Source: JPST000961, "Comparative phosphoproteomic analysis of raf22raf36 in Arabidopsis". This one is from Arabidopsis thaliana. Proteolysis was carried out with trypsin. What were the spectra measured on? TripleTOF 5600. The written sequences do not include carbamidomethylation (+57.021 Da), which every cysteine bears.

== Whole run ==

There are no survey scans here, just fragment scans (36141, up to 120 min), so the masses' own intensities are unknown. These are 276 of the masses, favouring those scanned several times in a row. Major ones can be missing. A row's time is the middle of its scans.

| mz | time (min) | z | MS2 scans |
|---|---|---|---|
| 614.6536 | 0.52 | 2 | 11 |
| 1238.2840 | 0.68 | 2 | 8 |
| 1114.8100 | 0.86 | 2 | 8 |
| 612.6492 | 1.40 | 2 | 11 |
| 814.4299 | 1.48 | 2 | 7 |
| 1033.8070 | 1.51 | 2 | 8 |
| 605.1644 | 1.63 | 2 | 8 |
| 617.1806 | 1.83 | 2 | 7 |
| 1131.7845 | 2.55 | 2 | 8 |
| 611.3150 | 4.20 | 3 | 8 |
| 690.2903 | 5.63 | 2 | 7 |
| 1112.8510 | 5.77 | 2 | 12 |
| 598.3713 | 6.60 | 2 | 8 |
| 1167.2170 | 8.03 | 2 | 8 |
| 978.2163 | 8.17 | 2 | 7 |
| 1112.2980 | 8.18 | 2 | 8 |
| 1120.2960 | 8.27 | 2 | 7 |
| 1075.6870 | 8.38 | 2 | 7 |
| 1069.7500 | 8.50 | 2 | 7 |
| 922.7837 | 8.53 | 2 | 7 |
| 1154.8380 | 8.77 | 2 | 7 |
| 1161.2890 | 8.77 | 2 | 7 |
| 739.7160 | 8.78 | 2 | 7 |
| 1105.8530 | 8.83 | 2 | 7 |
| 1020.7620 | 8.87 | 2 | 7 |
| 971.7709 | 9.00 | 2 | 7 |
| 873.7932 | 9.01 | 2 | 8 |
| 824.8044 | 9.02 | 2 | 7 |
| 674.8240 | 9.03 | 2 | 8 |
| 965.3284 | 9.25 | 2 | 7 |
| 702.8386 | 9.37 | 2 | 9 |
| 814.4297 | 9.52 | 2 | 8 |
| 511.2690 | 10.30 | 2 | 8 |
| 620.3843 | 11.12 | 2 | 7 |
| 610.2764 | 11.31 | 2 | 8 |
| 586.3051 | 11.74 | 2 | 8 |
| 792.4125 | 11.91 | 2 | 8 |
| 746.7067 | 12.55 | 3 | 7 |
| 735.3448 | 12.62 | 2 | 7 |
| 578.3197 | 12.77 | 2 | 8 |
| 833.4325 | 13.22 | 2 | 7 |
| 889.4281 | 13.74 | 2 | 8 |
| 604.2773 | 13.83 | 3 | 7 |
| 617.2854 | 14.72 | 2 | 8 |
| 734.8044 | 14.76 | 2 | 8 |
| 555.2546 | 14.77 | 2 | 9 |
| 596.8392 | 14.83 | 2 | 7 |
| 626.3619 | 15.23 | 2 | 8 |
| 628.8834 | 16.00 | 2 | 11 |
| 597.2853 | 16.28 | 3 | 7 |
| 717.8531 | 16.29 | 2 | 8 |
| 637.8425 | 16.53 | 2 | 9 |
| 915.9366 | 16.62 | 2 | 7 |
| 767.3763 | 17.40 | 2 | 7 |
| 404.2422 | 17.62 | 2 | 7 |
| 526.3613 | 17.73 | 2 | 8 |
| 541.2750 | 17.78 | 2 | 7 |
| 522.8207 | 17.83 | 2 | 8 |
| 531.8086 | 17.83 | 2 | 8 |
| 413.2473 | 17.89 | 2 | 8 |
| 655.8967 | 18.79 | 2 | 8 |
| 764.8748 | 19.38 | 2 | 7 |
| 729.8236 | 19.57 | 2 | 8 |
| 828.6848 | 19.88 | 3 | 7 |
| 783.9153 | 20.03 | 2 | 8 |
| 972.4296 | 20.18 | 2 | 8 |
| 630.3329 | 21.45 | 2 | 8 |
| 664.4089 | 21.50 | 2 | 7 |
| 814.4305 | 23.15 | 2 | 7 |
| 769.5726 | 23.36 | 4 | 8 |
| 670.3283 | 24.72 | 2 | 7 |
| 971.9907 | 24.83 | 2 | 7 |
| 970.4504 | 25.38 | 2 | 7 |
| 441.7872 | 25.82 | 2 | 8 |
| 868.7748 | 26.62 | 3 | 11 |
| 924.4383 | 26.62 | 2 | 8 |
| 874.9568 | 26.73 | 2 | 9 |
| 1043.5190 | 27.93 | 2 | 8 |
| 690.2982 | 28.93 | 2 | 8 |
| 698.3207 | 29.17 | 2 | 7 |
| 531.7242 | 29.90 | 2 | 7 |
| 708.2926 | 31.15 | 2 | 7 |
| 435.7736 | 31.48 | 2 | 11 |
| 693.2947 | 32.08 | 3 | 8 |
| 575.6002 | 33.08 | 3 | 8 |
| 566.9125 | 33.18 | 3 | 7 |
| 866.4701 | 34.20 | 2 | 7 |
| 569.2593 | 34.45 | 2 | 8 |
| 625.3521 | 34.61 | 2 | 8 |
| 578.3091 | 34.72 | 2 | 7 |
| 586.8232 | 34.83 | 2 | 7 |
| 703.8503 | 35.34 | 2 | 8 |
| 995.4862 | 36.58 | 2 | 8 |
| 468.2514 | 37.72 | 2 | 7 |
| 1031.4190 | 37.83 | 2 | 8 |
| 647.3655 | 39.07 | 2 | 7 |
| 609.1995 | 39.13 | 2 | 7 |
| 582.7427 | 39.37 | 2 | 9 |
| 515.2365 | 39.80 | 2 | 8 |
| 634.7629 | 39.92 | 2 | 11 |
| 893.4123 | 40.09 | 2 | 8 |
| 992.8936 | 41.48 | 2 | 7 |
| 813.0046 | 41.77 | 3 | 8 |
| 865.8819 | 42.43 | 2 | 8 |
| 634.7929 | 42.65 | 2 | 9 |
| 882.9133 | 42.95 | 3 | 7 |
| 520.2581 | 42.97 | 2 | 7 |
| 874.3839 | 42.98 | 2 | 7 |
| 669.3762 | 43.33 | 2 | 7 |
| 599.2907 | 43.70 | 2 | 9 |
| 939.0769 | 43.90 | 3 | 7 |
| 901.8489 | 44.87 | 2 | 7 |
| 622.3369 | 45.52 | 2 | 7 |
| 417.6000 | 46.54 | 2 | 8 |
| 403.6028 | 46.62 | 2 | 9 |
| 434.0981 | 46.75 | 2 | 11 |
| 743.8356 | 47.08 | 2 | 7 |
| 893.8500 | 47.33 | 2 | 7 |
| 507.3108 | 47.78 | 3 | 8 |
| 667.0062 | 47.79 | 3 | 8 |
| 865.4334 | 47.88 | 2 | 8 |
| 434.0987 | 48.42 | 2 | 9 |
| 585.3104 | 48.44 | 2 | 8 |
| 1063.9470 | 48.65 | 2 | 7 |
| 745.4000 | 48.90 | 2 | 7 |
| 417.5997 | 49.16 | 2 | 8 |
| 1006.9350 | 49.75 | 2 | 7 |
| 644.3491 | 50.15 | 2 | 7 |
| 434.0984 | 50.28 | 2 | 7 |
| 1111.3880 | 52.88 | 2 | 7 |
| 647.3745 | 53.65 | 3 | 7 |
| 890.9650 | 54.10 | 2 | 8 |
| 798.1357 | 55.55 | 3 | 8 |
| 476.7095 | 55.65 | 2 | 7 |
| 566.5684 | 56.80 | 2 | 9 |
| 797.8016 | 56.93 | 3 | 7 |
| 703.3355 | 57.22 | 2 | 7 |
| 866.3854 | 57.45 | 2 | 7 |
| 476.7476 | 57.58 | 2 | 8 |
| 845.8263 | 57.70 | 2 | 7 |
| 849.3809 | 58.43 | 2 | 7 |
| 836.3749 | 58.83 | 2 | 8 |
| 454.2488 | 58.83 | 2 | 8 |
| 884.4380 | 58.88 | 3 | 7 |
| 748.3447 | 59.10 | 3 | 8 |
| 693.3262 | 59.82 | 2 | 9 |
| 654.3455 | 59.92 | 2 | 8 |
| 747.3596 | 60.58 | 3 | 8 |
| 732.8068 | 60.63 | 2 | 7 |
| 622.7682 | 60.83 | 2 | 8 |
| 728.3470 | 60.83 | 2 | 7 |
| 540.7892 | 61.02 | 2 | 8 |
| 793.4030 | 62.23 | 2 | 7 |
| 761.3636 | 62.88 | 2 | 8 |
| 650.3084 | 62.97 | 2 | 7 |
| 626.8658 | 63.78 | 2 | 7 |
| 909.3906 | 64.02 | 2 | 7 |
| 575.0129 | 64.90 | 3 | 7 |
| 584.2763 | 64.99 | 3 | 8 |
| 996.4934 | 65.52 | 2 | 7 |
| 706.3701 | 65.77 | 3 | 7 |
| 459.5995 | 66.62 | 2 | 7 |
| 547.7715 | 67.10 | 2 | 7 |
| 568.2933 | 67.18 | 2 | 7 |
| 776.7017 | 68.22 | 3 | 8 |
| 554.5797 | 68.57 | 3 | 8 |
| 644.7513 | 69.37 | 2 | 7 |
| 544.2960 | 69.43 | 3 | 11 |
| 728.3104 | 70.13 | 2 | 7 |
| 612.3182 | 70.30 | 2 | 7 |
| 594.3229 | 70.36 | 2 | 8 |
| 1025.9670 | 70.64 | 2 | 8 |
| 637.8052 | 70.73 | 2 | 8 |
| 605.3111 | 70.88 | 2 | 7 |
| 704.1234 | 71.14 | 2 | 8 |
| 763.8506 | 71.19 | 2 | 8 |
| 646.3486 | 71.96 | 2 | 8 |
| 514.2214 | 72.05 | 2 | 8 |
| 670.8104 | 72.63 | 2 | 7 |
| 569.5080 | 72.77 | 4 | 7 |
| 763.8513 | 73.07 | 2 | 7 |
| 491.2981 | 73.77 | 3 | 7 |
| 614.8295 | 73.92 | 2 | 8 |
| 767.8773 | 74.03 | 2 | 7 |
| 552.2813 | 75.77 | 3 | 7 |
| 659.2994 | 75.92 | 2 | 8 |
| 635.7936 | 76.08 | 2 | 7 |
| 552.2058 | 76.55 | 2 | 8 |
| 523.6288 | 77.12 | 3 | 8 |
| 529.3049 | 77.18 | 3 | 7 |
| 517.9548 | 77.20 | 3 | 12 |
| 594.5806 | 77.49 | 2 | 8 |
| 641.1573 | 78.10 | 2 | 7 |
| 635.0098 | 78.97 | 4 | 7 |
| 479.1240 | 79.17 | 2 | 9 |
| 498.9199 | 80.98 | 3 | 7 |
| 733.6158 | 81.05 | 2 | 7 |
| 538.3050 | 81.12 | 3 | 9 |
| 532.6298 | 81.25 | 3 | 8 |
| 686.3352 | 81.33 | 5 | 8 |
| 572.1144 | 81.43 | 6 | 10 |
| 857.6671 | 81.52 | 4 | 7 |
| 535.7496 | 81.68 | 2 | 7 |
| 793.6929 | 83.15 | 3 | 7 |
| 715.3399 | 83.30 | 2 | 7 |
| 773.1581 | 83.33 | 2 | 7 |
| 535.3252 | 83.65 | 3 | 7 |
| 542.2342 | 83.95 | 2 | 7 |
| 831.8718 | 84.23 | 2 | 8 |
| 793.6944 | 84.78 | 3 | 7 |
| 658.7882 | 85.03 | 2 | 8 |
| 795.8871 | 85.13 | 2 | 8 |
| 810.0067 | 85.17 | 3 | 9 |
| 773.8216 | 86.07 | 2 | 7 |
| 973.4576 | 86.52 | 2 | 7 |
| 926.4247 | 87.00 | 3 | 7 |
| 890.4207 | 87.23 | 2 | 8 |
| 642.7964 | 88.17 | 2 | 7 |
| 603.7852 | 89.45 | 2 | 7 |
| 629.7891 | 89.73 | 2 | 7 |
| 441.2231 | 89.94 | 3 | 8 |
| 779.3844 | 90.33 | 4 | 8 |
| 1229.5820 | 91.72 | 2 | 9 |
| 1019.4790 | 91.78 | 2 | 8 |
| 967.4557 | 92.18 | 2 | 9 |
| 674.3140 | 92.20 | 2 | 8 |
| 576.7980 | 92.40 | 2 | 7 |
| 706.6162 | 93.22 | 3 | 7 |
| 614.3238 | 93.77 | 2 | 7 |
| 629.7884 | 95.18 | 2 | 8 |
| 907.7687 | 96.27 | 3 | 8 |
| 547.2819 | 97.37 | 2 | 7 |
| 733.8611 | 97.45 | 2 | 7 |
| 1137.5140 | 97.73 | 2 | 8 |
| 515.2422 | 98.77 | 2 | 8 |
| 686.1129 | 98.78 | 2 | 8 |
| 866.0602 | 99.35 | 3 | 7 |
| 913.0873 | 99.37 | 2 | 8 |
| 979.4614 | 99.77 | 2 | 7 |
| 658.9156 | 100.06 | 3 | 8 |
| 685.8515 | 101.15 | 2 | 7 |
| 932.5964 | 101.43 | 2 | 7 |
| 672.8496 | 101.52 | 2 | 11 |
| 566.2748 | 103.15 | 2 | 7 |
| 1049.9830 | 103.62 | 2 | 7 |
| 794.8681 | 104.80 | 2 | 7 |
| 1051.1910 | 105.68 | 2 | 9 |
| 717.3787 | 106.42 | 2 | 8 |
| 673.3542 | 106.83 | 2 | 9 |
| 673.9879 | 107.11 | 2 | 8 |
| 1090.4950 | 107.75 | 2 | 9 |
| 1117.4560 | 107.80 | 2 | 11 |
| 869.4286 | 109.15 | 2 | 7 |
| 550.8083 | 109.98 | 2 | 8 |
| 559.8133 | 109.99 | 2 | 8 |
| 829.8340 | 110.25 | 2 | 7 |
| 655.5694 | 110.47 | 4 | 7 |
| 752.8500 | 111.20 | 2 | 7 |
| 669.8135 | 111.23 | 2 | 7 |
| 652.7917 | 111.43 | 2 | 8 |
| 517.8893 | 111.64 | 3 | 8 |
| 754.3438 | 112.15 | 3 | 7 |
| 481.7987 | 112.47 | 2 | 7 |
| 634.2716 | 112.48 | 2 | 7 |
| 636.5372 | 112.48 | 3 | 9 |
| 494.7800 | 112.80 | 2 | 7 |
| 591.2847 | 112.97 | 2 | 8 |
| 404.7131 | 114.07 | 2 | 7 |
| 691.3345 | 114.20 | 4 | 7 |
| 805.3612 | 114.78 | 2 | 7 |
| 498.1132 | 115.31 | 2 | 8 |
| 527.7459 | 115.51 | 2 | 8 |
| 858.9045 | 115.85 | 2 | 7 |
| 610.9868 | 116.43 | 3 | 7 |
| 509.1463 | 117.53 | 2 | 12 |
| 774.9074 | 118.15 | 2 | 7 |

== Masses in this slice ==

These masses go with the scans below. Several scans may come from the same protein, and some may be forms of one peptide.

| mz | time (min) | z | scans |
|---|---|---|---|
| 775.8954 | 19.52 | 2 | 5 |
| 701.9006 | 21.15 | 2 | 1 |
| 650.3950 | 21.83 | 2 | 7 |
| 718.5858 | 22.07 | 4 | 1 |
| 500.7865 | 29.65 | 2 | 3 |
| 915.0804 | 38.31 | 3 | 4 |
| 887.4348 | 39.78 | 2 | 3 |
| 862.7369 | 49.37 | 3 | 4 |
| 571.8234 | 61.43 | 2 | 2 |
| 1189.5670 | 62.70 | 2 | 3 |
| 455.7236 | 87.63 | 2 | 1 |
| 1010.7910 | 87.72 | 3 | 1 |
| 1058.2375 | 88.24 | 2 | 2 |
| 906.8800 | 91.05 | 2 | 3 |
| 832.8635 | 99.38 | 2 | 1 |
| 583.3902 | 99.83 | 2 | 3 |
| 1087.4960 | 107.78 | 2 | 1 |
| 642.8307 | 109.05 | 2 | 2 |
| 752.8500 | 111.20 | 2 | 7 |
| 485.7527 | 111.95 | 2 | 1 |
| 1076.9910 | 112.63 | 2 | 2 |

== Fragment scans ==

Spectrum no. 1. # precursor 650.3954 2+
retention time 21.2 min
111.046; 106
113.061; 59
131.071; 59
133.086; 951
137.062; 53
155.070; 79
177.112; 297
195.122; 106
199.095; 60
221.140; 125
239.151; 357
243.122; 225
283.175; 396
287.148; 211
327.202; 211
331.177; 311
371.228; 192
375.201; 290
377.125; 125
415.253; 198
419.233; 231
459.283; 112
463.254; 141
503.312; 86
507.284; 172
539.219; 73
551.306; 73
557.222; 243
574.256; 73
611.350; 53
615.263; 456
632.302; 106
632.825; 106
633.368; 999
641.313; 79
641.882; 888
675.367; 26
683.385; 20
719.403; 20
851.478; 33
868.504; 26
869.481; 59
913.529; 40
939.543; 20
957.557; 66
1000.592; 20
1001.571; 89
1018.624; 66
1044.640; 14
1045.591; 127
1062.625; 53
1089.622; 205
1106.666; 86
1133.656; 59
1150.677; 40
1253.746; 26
Identified fragments: nothing assigned
Rank 1: unassigned

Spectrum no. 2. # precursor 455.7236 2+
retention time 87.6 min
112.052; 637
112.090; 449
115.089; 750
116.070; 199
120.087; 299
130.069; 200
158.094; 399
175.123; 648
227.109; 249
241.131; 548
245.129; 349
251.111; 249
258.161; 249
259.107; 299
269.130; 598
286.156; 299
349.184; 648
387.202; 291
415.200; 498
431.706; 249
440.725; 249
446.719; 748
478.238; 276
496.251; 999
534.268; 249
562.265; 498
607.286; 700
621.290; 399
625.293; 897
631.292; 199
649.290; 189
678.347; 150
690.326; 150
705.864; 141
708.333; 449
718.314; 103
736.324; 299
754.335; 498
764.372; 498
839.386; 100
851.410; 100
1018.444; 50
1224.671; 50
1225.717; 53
Identified fragments: {"y4": 496.251, "y5 +E": 625.293, "y6 +E": 754.335, "b5": 649.290, "b6 +S": 736.324, "y1-NH3": 158.094, "y4-H2O": 478.238, "y5-H2O": 607.286, "b6-H2O": 718.314, "a3": 387.202, "a6": 708.333, "prec-H2O++": 446.719}
Rank 1: REESFSR
Probability correct: 95%
Lower-ranked matches: -
From: 29 kDa ribonucleoprotein, chloroplastic (CP29A, Q43349)

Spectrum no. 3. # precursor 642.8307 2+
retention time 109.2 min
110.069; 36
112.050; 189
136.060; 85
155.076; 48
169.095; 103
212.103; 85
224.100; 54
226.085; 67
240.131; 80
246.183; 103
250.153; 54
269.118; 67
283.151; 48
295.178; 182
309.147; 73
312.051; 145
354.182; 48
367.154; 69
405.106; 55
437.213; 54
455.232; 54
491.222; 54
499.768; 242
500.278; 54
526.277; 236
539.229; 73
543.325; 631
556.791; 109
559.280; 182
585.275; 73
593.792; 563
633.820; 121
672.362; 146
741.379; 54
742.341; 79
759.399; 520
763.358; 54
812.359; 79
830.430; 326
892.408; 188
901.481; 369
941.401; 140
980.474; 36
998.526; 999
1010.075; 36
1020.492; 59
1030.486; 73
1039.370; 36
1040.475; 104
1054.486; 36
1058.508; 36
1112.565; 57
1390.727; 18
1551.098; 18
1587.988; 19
Identified fragments: {"y5": 543.325, "y6 +E": 672.362, "y7 +S": 759.399, "y8 +A": 830.430, "y9 +A": 901.481, "y10 +P": 998.526, "y10++": 499.768, "y11 +N": 1112.565, "y11++": 556.791, "b5": 455.232, "b8 +ASE": 742.341, "y7-H2O": 741.379, "b4-NH3": 367.154, "b5-H2O": 437.213, "prec-H2O++": 633.820, "internal-PA": 169.095, "internal-NP": 212.103}
Rank 1: ATNPAASEPGTIR
Probability correct: 99%
Lower-ranked matches: -
From: Nucleoside diphosphate kinase 1 (NDK1, P39207)

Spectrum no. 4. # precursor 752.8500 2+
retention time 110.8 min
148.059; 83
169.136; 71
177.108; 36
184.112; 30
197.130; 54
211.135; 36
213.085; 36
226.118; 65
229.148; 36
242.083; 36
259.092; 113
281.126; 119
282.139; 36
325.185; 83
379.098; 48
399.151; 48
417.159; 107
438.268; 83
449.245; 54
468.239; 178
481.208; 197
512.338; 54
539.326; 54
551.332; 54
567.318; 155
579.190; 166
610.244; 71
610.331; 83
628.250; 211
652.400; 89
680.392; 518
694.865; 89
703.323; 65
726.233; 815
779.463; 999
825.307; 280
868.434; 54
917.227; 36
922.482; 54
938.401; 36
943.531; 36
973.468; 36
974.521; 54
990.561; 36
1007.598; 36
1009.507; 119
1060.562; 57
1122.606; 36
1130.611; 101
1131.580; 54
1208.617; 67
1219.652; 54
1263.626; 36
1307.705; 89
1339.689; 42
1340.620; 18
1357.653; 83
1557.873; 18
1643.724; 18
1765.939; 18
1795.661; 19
Identified fragments: {"y1 +E": 148.059, "y6": 726.233, "y7 +V": 825.307, "y8 +I": 938.401, "b2 +VP": 197.130, "b3 +Q": 325.185, "b4 +L": 438.268, "b5 +E": 567.318, "b6 +I": 680.392, "b7 +V": 779.463, "b9 +PN": 990.561, "b12 +S(+79.97)AE": 1357.653, "y2-H2O": 259.092, "y4-H3PO4": 417.159, "y6-H3PO4": 628.250, "b11-H3PO4": 1130.611, "b12-NH3": 1340.620, "a2": 169.136, "a6": 652.400, "internal-PQ": 226.118, "internal-PNS(+79.97)": 379.098}
Rank 1: VPQLEIVPNS(+79.97)AEE
Probability correct: 99%
Lower-ranked matches: -
From: Alpha-S1-casein (CSN1S1, P02662, Bos taurus), a common contaminant

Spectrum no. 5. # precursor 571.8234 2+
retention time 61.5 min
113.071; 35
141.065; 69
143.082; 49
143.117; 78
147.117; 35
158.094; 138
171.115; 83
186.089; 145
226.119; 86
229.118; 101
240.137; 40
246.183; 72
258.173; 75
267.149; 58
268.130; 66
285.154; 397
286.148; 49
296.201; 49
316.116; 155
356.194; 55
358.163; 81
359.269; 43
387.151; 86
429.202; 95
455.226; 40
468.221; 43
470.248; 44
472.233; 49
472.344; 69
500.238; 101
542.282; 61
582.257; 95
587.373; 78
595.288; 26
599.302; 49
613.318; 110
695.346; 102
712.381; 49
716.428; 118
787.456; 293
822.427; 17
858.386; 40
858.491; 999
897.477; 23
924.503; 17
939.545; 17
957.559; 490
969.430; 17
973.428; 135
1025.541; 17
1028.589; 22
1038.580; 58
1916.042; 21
Identified fragments: {"y2 +VK": 246.183, "y3 +I": 359.269, "y4 +L": 472.344, "y5 +D": 587.373, "y6 +E": 716.428, "y7 +A": 787.456, "y8 +A": 858.491, "y9 +V": 957.559, "y10 +A": 1028.589, "b2 +NA": 186.089, "b3 +V": 285.154, "b4 +A": 356.194, "b9": 897.477, "y9-H2O": 939.545, "b3-H2O": 267.149, "b3-NH3": 268.130, "a2": 158.094, "internal-AA": 143.082, "internal-DL": 229.118, "internal-AED": 316.116, "internal-EDL": 358.163, "internal-AAED": 387.151}
Rank 1: NAVAAEDLIVK
Probability correct: 99%
Lower-ranked matches: -
From: Thiamine thiazole synthase, chloroplastic (THI1, Q38814)

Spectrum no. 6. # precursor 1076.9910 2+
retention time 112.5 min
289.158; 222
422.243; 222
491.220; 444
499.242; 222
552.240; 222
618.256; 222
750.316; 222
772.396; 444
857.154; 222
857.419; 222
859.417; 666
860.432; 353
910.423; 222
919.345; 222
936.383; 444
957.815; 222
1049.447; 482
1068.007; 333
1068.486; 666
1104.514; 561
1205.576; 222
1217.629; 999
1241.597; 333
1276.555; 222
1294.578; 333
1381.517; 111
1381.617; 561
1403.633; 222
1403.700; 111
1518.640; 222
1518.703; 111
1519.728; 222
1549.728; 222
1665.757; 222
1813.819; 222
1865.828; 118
Identified fragments: {"y2 +NR": 289.158, "y4 +SD": 491.220, "y7 +PAL": 772.396, "y8 +S": 859.417, "y11 +SSA": 1104.514, "y12 +I": 1217.629, "y14 +GE": 1403.700, "y15 +D": 1518.703, "y16 +F": 1665.757, "b6": 750.316, "b8 +GE": 936.383, "b9 +I": 1049.447, "b12 +SSA": 1294.578, "b13 +S": 1381.617, "b5-NH3": 618.256, "b8-NH3": 919.345, "b12-H2O": 1276.555, "prec-H2O++": 1068.007, "prec-NH3++": 1068.486}
Rank 1: NPEFFDGEISSASPALSDNR
Probability correct: 90%
Lower-ranked matches: -
From: Probable galactinol--sucrose galactosyltransferase 2 (RFS2, Q94A08)

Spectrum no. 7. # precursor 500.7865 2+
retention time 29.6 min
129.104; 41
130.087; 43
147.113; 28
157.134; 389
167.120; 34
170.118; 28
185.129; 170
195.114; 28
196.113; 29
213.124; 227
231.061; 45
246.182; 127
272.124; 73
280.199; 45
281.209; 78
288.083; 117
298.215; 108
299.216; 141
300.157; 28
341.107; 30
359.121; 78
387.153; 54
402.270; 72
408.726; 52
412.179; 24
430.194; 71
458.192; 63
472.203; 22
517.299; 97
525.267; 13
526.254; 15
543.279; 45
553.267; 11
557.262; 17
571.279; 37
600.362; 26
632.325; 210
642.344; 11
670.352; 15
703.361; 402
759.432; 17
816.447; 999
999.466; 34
Identified fragments: {"y1 +K": 147.113, "y2 +V": 246.182, "y4 +GV": 402.270, "y5 +D": 517.299, "y6 +D": 632.325, "y7 +A": 703.361, "y8 +L": 816.447, "y8++": 408.726, "b2 +AI": 185.129, "b3 +L": 298.215, "y1-H2O": 129.104, "y1-NH3": 130.087, "b2-H2O": 167.120, "b3-H2O": 280.199, "a2": 157.134, "internal-DD": 231.061, "internal-DGV": 272.124, "internal-DDG": 288.083, "internal-LAD": 300.157, "internal-ADDG": 359.121, "internal-DDGV": 387.153}
Rank 1: AILADDGVVK
Probability correct: 99%
Lower-ranked matches: -
From: Peroxiredoxin-2E, chloroplastic (PRXIIE, Q949U7)

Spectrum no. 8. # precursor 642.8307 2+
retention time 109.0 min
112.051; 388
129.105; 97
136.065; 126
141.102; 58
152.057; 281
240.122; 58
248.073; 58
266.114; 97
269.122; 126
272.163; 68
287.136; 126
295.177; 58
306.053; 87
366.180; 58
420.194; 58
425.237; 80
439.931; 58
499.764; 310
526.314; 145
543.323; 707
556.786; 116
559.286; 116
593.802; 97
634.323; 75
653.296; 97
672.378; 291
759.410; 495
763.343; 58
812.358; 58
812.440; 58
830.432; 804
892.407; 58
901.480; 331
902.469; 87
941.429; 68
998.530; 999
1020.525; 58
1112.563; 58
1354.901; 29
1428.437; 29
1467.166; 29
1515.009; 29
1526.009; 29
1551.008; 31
The same precursor as scan 3 and at about the same time. The peaks in common include scan 3's y5, y7, y8, y9, y10, y10++, y11 and y11++.
Identified fragments: {"y5": 543.323, "y6 +E": 672.378, "y7 +S": 759.410, "y8 +A": 830.432, "y9 +A": 901.480, "y10 +P": 998.530, "y10++": 499.764, "y11 +N": 1112.563, "y11++": 556.786, "b3 +ATN": 287.136, "y8-H2O": 812.440, "b3-H2O": 269.122, "b4-H2O": 366.180, "prec-NH3++": 634.323, "internal-GTI": 272.163}
Rank 1: ATNPAASEPGTIR
Probability correct: 99%
Lower-ranked matches: -
From: Nucleoside diphosphate kinase 1 (NDK1, P39207)

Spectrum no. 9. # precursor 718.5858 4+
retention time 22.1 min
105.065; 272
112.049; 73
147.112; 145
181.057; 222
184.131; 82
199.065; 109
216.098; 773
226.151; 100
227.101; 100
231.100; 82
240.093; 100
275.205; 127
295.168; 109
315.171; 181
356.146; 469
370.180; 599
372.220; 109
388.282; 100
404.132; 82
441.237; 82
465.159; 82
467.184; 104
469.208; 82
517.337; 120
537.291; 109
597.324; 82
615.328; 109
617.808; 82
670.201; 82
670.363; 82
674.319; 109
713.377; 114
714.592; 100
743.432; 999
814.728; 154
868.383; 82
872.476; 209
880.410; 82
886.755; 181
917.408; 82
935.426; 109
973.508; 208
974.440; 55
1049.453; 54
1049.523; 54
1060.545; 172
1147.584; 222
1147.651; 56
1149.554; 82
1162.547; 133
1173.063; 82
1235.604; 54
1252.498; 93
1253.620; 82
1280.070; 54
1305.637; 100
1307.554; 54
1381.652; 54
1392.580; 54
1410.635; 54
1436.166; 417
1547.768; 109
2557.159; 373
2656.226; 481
Identified fragments: {"y1 +K": 147.112, "y2 +K": 275.205, "y4 +EL": 517.337, "y6 +PE": 743.432, "y6++": 372.220, "y7 +E": 872.476, "y8 +T": 973.508, "y9 +S": 1060.545, "y10 +S": 1147.584, "y12 +SA": 1305.637, "y14 +LE": 1547.768, "y20++": 1149.554, "y22+++ +GS": 814.728, "y23 +D": 2557.159, "y24 +V": 2656.226, "b2 +SQ": 216.098, "b3 +V": 315.171, "b5-H2O": 469.208, "prec++": 1436.166, "internal-EP": 227.101, "internal-EPE": 356.146, "internal-PEELK": 597.324}
Rank 1: SQVDGSTEQS(+79.97)PKLESASSTEPEELKK
Probability correct: 80%
Lower-ranked matches: SQVDGS(+79.97)TEQSPKLESASSTEPEELKK, probability 10%; SQVDGST(+79.97)EQSPKLESASSTEPEELKK, probability 10%
Localization is not certain.
From: Pre-mRNA-processing factor 39-1 (PRP39-1, Q93ZR3)

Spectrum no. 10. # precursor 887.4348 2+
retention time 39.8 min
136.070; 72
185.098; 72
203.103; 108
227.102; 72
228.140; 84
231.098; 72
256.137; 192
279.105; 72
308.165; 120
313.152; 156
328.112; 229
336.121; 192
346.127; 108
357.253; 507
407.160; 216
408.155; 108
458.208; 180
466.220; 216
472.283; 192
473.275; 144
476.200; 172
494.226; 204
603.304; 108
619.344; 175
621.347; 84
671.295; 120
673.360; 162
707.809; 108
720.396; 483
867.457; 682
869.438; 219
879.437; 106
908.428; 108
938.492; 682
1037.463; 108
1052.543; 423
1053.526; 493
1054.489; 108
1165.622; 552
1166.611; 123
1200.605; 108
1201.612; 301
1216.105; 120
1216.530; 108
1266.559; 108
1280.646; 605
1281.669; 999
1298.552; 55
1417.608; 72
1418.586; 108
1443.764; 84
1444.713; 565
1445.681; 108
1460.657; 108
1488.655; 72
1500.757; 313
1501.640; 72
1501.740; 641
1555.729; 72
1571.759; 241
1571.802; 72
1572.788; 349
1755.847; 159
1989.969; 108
Identified fragments: {"y3 +PIK": 357.253, "y4 +D": 472.283, "y5 +F": 619.344, "y6 +T": 720.396, "y7 +F": 867.457, "y8 +A": 938.492, "y9 +N": 1052.543, "y10 +L": 1165.622, "y11 +D": 1280.646, "y13 +GY": 1500.757, "y14 +A": 1571.759, "b2 +TT": 203.103, "b5 +AGY": 494.226, "b10": 1054.489, "b13 +TFD": 1417.608, "b4-H2O": 313.152, "b10-NH3": 1037.463, "internal-GYD": 336.121, "internal-AGYD": 407.160}
Rank 1: TTAGYDLNAFTFDPIK
Probability correct: 99%
Lower-ranked matches: -
From: Thiamine thiazole synthase, chloroplastic (THI1, Q38814)

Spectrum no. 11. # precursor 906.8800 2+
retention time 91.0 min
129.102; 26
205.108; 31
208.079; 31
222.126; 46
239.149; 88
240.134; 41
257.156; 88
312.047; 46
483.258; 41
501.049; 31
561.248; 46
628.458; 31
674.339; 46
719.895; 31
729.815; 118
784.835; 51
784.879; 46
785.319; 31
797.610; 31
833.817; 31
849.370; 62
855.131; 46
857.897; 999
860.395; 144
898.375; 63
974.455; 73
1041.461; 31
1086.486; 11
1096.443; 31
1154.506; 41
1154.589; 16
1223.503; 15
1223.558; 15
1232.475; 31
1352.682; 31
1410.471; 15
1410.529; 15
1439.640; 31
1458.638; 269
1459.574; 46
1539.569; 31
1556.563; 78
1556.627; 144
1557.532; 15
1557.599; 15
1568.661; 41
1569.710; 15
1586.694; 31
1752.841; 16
Identified fragments: {"y12": 1459.574, "y13 +P": 1556.627, "b2 +KQ": 257.156, "b4 +PE": 483.258, "b9": 1041.461, "b14++": 833.817, "y1-H2O": 129.102, "y5-H3PO4": 561.248, "y6-H3PO4": 674.339, "y8-H3PO4": 860.395, "y9-H3PO4": 974.455, "y13-H3PO4": 1458.638, "y13-NH3": 1539.569, "y13-H3PO4++": 729.815, "y14-H3PO4": 1586.694, "b2-H2O": 239.149, "b2-NH3": 240.134, "b11-H3PO4": 1223.558, "b13-H3PO4": 1439.640, "b14-H3PO4": 1568.661, "b14-H3PO4++": 784.835, "prec-H3PO4++": 857.897, "prec-NH3++": 898.375}
Rank 1: KQPEEENGELS(+79.97)ESEK
Probability correct: 55%
Lower-ranked matches: KQPEEENGELSES(+79.97)EK, probability 45%
Localization is not certain.
From: WEB family protein At5g16730, chloroplastic (At5g16730, Q9LFE4)

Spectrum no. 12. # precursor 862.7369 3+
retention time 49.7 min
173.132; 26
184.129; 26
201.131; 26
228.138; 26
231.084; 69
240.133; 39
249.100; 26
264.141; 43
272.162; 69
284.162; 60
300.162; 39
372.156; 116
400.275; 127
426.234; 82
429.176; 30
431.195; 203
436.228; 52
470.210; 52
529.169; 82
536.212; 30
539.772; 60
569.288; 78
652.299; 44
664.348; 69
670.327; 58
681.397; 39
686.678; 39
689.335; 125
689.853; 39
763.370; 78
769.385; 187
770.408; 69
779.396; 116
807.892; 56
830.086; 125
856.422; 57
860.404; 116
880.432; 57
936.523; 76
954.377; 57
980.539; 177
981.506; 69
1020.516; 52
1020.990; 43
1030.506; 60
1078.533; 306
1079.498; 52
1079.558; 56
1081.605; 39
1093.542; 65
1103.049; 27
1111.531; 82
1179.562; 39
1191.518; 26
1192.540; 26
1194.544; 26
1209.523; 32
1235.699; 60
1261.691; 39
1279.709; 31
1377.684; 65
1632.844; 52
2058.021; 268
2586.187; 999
Identified fragments: {"y6": 779.396, "y7 +T": 880.432, "y9 +PT": 1078.533, "y9++": 539.772, "y10 +T": 1179.562, "y12 +PT": 1377.684, "y12++": 689.335, "y16++": 860.404, "y20": 2058.021, "y21++ +M(+15.99)": 1103.049, "b4": 529.169, "b12": 1209.523, "y6-H3PO4": 681.397, "y9-H3PO4": 980.539, "y10-H3PO4": 1081.605, "y12-H3PO4": 1279.709, "y15-H2O++": 807.892, "y20-H2O++": 1020.516, "y20-NH3++": 1020.990, "b3-H3PO4": 284.162, "b4-H3PO4": 431.195, "b7-H3PO4": 670.327, "b8-H3PO4": 769.385, "b9-H3PO4": 856.422, "b12-H3PO4": 1111.531, "b12-H2O": 1191.518, "prec-H3PO4+++": 830.086, "prec": 2586.187, "internal-PAA": 240.133, "internal-PAAVS": 426.234}
Rank 1: S(+79.97)LTM(+15.99)PAAVSPGTPTTPTTPTT(+79.97)PRK
Probability correct: 30%
Lower-ranked matches: SLTM(+15.99)PAAVS(+79.97)PGTPTTPTTPTT(+79.97)PRK, probability 20%; SLTM(+15.99)PAAVSPGT(+79.97)PTTPTTPTT(+79.97)PRK, probability 20%; SLT(+79.97)M(+15.99)PAAVSPGTPTTPTTPTT(+79.97)PRK, probability 5%
Localization is not certain.
From: Dormancy-associated protein 1 (DRM1, B9DGG8), if the peptide is right

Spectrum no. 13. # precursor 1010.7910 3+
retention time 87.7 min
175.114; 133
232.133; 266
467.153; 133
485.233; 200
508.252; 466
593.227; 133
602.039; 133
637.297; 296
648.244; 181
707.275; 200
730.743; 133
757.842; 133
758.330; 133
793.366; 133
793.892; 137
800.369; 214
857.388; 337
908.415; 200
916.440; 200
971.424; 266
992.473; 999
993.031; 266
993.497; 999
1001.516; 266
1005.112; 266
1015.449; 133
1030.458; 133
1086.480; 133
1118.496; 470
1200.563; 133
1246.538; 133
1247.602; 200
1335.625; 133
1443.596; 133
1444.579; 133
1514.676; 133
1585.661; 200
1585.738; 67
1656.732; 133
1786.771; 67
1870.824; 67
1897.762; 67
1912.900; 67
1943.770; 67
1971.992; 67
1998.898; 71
Identified fragments: {"y5": 637.297, "y6 +Y": 800.369, "y7 +G": 857.388, "y8 +N": 971.424, "y9 +F": 1118.496, "y10 +Q": 1246.538, "y16++": 908.415, "b5": 508.252, "b10": 1015.449, "b11 +A": 1086.480, "b15": 1514.676, "b16 +A": 1585.738, "b17 +A": 1656.732, "b19 +QQ": 1912.900, "y18-NH3": 1998.898, "prec-NH3+++": 1005.112}
Rank 1: GFGFVTM(+15.99)STAAEVEAAAQQFNGYEFEGR
Probability correct: 90%
Lower-ranked matches: -
From: 29 kDa ribonucleoprotein, chloroplastic (CP29A, Q43349)

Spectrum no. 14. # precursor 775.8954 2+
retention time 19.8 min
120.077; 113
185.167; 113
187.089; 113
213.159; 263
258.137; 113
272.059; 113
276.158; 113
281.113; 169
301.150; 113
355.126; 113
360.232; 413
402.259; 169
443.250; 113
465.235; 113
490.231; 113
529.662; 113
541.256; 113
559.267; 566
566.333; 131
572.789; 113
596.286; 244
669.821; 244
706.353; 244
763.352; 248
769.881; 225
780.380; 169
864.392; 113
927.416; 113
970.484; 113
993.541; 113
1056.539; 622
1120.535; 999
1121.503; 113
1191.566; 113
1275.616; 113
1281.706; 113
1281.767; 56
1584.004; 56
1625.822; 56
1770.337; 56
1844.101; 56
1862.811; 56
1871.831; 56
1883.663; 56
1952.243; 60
Identified fragments: {"y2 +EK": 276.158, "y5 +PAD": 559.267, "y6 +F": 706.353, "y7 +G": 763.352, "y10 +PLM(+15.99)": 1120.535, "y11 +A": 1191.566, "y11++": 596.286, "y12++ +F": 669.821, "b2 +IV": 213.159, "b3 +F": 360.232, "y5-H2O": 541.256, "y10-CH4SO": 1056.539, "a2": 185.167}
Rank 1: IVFAPLM(+15.99)GFPADEK
Probability correct: 90%
Lower-ranked matches: -
From: Glutathione S-transferase F10 (GSTF10, P42761)

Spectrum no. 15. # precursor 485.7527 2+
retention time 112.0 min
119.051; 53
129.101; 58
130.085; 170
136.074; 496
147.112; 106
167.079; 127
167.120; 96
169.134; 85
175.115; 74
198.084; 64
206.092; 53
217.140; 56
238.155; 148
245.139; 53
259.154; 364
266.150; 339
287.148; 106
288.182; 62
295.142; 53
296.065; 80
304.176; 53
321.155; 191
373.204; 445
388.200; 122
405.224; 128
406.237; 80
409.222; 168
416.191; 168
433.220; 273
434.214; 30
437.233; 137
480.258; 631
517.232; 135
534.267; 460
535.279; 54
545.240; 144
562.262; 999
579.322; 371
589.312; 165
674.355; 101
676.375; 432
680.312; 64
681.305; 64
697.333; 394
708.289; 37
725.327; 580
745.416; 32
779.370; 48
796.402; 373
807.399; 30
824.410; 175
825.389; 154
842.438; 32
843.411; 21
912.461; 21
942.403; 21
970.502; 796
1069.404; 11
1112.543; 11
Identified fragments: nothing assigned
Rank 1: unknown

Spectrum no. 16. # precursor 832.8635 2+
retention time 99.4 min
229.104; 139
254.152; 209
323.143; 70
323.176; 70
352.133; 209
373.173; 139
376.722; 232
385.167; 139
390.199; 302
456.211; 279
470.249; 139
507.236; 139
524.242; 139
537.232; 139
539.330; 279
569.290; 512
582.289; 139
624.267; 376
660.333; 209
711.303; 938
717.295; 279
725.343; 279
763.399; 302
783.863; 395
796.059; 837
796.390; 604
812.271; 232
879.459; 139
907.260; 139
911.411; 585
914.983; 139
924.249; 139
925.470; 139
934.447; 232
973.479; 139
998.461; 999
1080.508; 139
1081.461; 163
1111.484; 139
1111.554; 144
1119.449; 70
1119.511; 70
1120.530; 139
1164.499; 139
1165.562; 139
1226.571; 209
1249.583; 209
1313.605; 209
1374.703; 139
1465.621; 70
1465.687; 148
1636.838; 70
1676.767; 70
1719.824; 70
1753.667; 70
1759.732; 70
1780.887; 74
Identified fragments: {"y5": 624.267, "y6 +S": 711.303, "y8 +SL": 911.411, "y8++": 456.211, "y9 +S": 998.461, "y10 +L": 1111.554, "y11 +D": 1226.571, "y12 +S": 1313.605, "b3 +S(+79.97)IA": 352.133, "b3-H3PO4": 254.152, "b6-H3PO4": 569.290, "prec-H3PO4++": 783.863}
Rank 1: S(+79.97)IASDLSSLSSM(+15.99)QSR
Probability correct: 99%
Lower-ranked matches: -
From: Uncharacterized protein (MIK19.5, F4K940)

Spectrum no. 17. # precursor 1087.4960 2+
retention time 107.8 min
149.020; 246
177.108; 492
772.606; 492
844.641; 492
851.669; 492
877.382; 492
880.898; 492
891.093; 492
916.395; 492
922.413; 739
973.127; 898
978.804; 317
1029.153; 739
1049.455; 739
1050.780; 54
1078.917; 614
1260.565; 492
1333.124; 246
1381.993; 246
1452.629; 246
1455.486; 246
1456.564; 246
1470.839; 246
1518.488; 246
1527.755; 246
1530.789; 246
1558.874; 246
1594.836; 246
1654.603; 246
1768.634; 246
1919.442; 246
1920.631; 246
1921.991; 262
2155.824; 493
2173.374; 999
Identified fragments: nothing assigned
Rank 1: unknown

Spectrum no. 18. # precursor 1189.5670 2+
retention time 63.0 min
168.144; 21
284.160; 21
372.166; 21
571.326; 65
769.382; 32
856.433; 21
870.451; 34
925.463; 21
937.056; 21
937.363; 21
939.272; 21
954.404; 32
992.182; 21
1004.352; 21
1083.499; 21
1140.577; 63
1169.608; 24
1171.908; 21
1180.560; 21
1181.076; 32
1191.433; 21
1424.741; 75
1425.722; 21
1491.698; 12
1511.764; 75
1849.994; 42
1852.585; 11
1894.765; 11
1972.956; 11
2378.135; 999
Identified fragments: {"y5": 571.326, "y8 +PTT": 870.451, "y11 +PTT": 1169.608, "y14 +PGT": 1424.741, "y15 +S": 1511.764, "y19": 1849.994, "b9": 954.404, "b3-H3PO4": 284.160, "b8-H3PO4": 769.382, "b9-H3PO4": 856.433, "prec-H3PO4++": 1140.577, "prec-H2O++": 1180.560, "prec-NH3++": 1181.076, "prec": 2378.135}
Rank 1: S(+79.97)LTM(+15.99)PAAVSPGTPTTPTTPTTPR
Probability correct: 70%
Lower-ranked matches: SLT(+79.97)M(+15.99)PAAVSPGTPTTPTTPTTPR, probability 15%
Localization is not certain.
From: Dormancy-associated protein 1 (DRM1, B9DGG8)

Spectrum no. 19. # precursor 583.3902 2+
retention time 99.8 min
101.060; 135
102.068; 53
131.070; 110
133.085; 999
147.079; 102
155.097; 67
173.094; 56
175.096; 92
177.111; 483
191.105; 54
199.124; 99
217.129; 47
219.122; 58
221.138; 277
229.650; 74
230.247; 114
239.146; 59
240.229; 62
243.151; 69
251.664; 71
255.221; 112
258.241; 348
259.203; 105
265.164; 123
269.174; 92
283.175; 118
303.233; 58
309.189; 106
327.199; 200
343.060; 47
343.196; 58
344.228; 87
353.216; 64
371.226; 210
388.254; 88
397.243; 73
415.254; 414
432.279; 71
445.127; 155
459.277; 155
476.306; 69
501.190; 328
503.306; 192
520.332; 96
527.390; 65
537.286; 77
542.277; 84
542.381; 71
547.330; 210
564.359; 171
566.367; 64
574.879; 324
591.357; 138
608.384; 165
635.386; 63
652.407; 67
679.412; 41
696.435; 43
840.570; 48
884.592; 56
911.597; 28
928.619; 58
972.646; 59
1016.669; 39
Identified fragments: nothing assigned
Rank 1: no peptide assigned

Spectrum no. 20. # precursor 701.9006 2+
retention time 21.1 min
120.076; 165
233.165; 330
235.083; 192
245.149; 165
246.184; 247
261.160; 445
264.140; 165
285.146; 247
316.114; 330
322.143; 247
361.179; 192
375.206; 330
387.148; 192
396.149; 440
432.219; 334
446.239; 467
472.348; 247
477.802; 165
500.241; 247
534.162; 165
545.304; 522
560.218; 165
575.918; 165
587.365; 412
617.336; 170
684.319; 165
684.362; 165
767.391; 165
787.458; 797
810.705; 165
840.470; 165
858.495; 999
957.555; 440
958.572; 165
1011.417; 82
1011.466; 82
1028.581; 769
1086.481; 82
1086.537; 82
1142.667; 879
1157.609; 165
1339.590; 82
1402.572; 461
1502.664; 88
Relative to scan 5, the neutral mass is about 260.15 Da heavier. Shared peaks include scan 5's y2, y4, y5, y7, y8, y9 and y10. Shifted by that mass: that scan's b2 to 446.239 (b4 here), b3 to 545.304 (b5 here), b9 to 1157.609 (b11 here).
Identified fragments: {"y2 +VK": 246.184, "y4 +LI": 472.348, "y5 +D": 587.365, "y7 +AE": 787.458, "y8 +A": 858.495, "y9 +V": 957.555, "y10 +A": 1028.581, "b2 +LF": 261.160, "b3 +N": 375.206, "b4 +A": 446.239, "b5 +V": 545.304, "b11": 1157.609, "y8-H2O": 840.470, "a2": 233.165, "internal-AED": 316.114, "internal-AAED": 387.148}
Rank 1: LFNAVAAEDLIVK
Probability correct: 99%
Lower-ranked matches: -
From: Thiamine thiazole synthase, chloroplastic (THI1, Q38814)

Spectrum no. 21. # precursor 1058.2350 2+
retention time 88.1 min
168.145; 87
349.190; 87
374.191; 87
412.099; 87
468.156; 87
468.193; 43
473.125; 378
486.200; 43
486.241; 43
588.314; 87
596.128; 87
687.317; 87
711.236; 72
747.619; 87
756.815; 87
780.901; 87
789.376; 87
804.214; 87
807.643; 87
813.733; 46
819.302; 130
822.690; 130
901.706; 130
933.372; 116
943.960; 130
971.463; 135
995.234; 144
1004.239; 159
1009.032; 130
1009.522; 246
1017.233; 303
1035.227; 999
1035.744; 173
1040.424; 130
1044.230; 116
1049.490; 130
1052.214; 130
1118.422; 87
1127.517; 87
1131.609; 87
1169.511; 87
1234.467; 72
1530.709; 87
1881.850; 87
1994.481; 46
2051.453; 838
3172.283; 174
Identified fragments: nothing assigned
Rank 1: unassigned

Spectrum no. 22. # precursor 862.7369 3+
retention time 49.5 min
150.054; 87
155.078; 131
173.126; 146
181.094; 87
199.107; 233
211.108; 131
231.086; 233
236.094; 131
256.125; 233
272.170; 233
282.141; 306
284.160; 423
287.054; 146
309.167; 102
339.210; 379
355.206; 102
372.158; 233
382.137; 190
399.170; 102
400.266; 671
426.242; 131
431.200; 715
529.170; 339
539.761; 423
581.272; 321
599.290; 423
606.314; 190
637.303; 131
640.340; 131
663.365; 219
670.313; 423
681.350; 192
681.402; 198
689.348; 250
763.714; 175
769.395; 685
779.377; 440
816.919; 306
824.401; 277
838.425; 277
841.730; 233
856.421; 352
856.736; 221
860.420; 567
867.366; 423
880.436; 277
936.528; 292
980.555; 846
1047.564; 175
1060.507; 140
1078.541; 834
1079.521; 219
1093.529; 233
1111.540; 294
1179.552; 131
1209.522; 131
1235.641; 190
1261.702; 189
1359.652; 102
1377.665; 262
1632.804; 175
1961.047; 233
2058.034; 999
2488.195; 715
Identified fragments: {"y3 +PRK": 400.266, "y4 +T(+79.97)": 581.272, "y6 +PT": 779.377, "y7 +T": 880.436, "y9 +PT": 1078.541, "y9++": 539.761, "y12 +PTT": 1377.665, "y12++": 689.348, "y15 +PGT": 1632.804, "y15++": 816.919, "y16++ +S": 860.420, "y20": 2058.034, "b3 +S(+79.97)LT": 382.137, "b4 +M(+15.99)": 529.170, "b8": 867.366, "b12": 1209.522, "y4-H2O++": 282.141, "y6-H3PO4": 681.402, "y9-H3PO4": 980.555, "y9-H2O": 1060.507, "y12-H2O": 1359.652, "b3-H3PO4": 284.160, "b4-H3PO4": 431.200, "b6-H3PO4": 599.290, "b7-H3PO4": 670.313, "b8-H3PO4": 769.395, "b9-H3PO4": 856.421, "b12-H3PO4": 1111.540, "prec-H2O+++": 856.736, "internal-TP": 199.107}
Rank 1: S(+79.97)LTM(+15.99)PAAVSPGTPTTPTTPTT(+79.97)PRK
Probability correct: 90%
Lower-ranked matches: -
From: Dormancy-associated protein 1 (DRM1, B9DGG8)

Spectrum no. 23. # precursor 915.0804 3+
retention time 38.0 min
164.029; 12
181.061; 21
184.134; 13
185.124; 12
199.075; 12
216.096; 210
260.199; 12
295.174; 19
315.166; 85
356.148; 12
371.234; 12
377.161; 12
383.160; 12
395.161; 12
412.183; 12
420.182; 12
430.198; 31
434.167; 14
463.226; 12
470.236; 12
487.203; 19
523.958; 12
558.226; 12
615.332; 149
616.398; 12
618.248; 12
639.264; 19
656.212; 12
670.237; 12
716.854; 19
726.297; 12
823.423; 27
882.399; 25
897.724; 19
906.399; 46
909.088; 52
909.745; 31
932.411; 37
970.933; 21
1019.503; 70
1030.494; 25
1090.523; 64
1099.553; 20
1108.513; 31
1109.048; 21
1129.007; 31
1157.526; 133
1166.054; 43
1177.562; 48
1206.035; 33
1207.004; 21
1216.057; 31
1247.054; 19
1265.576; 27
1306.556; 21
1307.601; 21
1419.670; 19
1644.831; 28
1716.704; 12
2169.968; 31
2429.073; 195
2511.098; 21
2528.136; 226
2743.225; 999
Identified fragments: {"y2 +LK": 260.199, "y5 +PEE": 615.332, "y9": 1019.503, "y10 +A": 1090.523, "y11 +S": 1177.562, "y13 +LE": 1419.670, "y15 +PK": 1644.831, "y19": 2169.968, "y20++ +S": 1129.007, "y21++ +G": 1157.526, "y22 +D": 2429.073, "y23 +V": 2528.136, "b2 +SQ": 216.096, "b3 +V": 315.166, "b4 +D": 430.198, "b9": 932.411, "b17++": 906.399, "y3-H2O": 371.234, "y21-H3PO4++": 1108.513, "y22-H3PO4++": 1166.054, "y22-H2O++": 1206.035, "y23-NH3": 2511.098, "b2-NH3": 199.075, "b4-H2O": 412.183, "b12-H2O": 1306.556, "prec-H2O+++": 909.088, "prec": 2743.225, "internal-EPE": 356.148}
Rank 1: SQVDGSTEQS(+79.97)PKLESASSTEPEELK
Probability correct: 85%
Lower-ranked matches: SQVDGS(+79.97)TEQSPKLESASSTEPEELK, probability 5%; SQVDGST(+79.97)EQSPKLESASSTEPEELK, probability 5%
Localization is not certain.
From: Pre-mRNA-processing factor 39-1 (PRP39-1, Q93ZR3)

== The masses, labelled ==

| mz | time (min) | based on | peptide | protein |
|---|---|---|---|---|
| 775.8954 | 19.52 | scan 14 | IVFAPLM(+15.99)GFPADEK | GSTF10 |
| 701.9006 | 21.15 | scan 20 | LFNAVAAEDLIVK | THI1 |
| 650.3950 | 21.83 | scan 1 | unknown | - |
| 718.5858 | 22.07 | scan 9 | SQVDGSTEQS(+79.97)PKLESASSTEPEELKK (site uncertain) | PRP39-1 |
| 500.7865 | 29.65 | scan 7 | AILADDGVVK | PRXIIE |
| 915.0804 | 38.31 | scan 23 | SQVDGSTEQS(+79.97)PKLESASSTEPEELK (site uncertain) | PRP39-1 |
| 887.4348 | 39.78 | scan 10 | TTAGYDLNAFTFDPIK | THI1 |
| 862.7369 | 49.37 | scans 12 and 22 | S(+79.97)LTM(+15.99)PAAVSPGTPTTPTTPTT(+79.97)PRK | DRM1 |
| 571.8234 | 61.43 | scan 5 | NAVAAEDLIVK | THI1 |
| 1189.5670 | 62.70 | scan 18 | S(+79.97)LTM(+15.99)PAAVSPGTPTTPTTPTTPR (site uncertain) | DRM1 |
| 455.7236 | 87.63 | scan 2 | REESFSR | CP29A |
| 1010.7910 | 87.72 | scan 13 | GFGFVTM(+15.99)STAAEVEAAAQQFNGYEFEGR | CP29A |
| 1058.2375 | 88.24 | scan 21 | unknown | - |
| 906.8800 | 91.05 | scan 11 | KQPEEENGELS(+79.97)ESEK (site uncertain) | At5g16730 |
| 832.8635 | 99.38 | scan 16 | S(+79.97)IASDLSSLSSM(+15.99)QSR | MIK19.5 |
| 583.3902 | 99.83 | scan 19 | unknown | - |
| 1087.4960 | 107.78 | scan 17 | unknown | - |
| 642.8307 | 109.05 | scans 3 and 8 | ATNPAASEPGTIR | NDK1 |
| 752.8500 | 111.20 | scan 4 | VPQLEIVPNS(+79.97)AEE | CSN1S1 of Bos taurus, a contaminant |
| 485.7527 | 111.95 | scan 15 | unknown | - |
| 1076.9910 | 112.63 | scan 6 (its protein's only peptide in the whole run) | NPEFFDGEISSASPALSDNR | RFS2 (rests on one peptide) |

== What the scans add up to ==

- Scans 2 and 13: 2 peptides of 29 kDa ribonucleoprotein, chloroplastic (CP29A, Q43349). These scans cover residues 141-168 and 181-187 of its 342 residues.
- Scans 5, 10 and 20: 3 peptides of Thiamine thiazole synthase, chloroplastic (THI1, Q38814). These scans cover residues 47-62 and 181-193 of its 349 residues.
- Scans 9 and 23: 2 peptides of Pre-mRNA-processing factor 39-1 (PRP39-1, Q93ZR3). These scans cover residues 295-320 of its 768 residues.
- Scans 18 and 22: 2 peptides of Dormancy-associated protein 1 (DRM1, B9DGG8). These scans cover residues 50-73 of its 132 residues. Scan 12 may belong here too.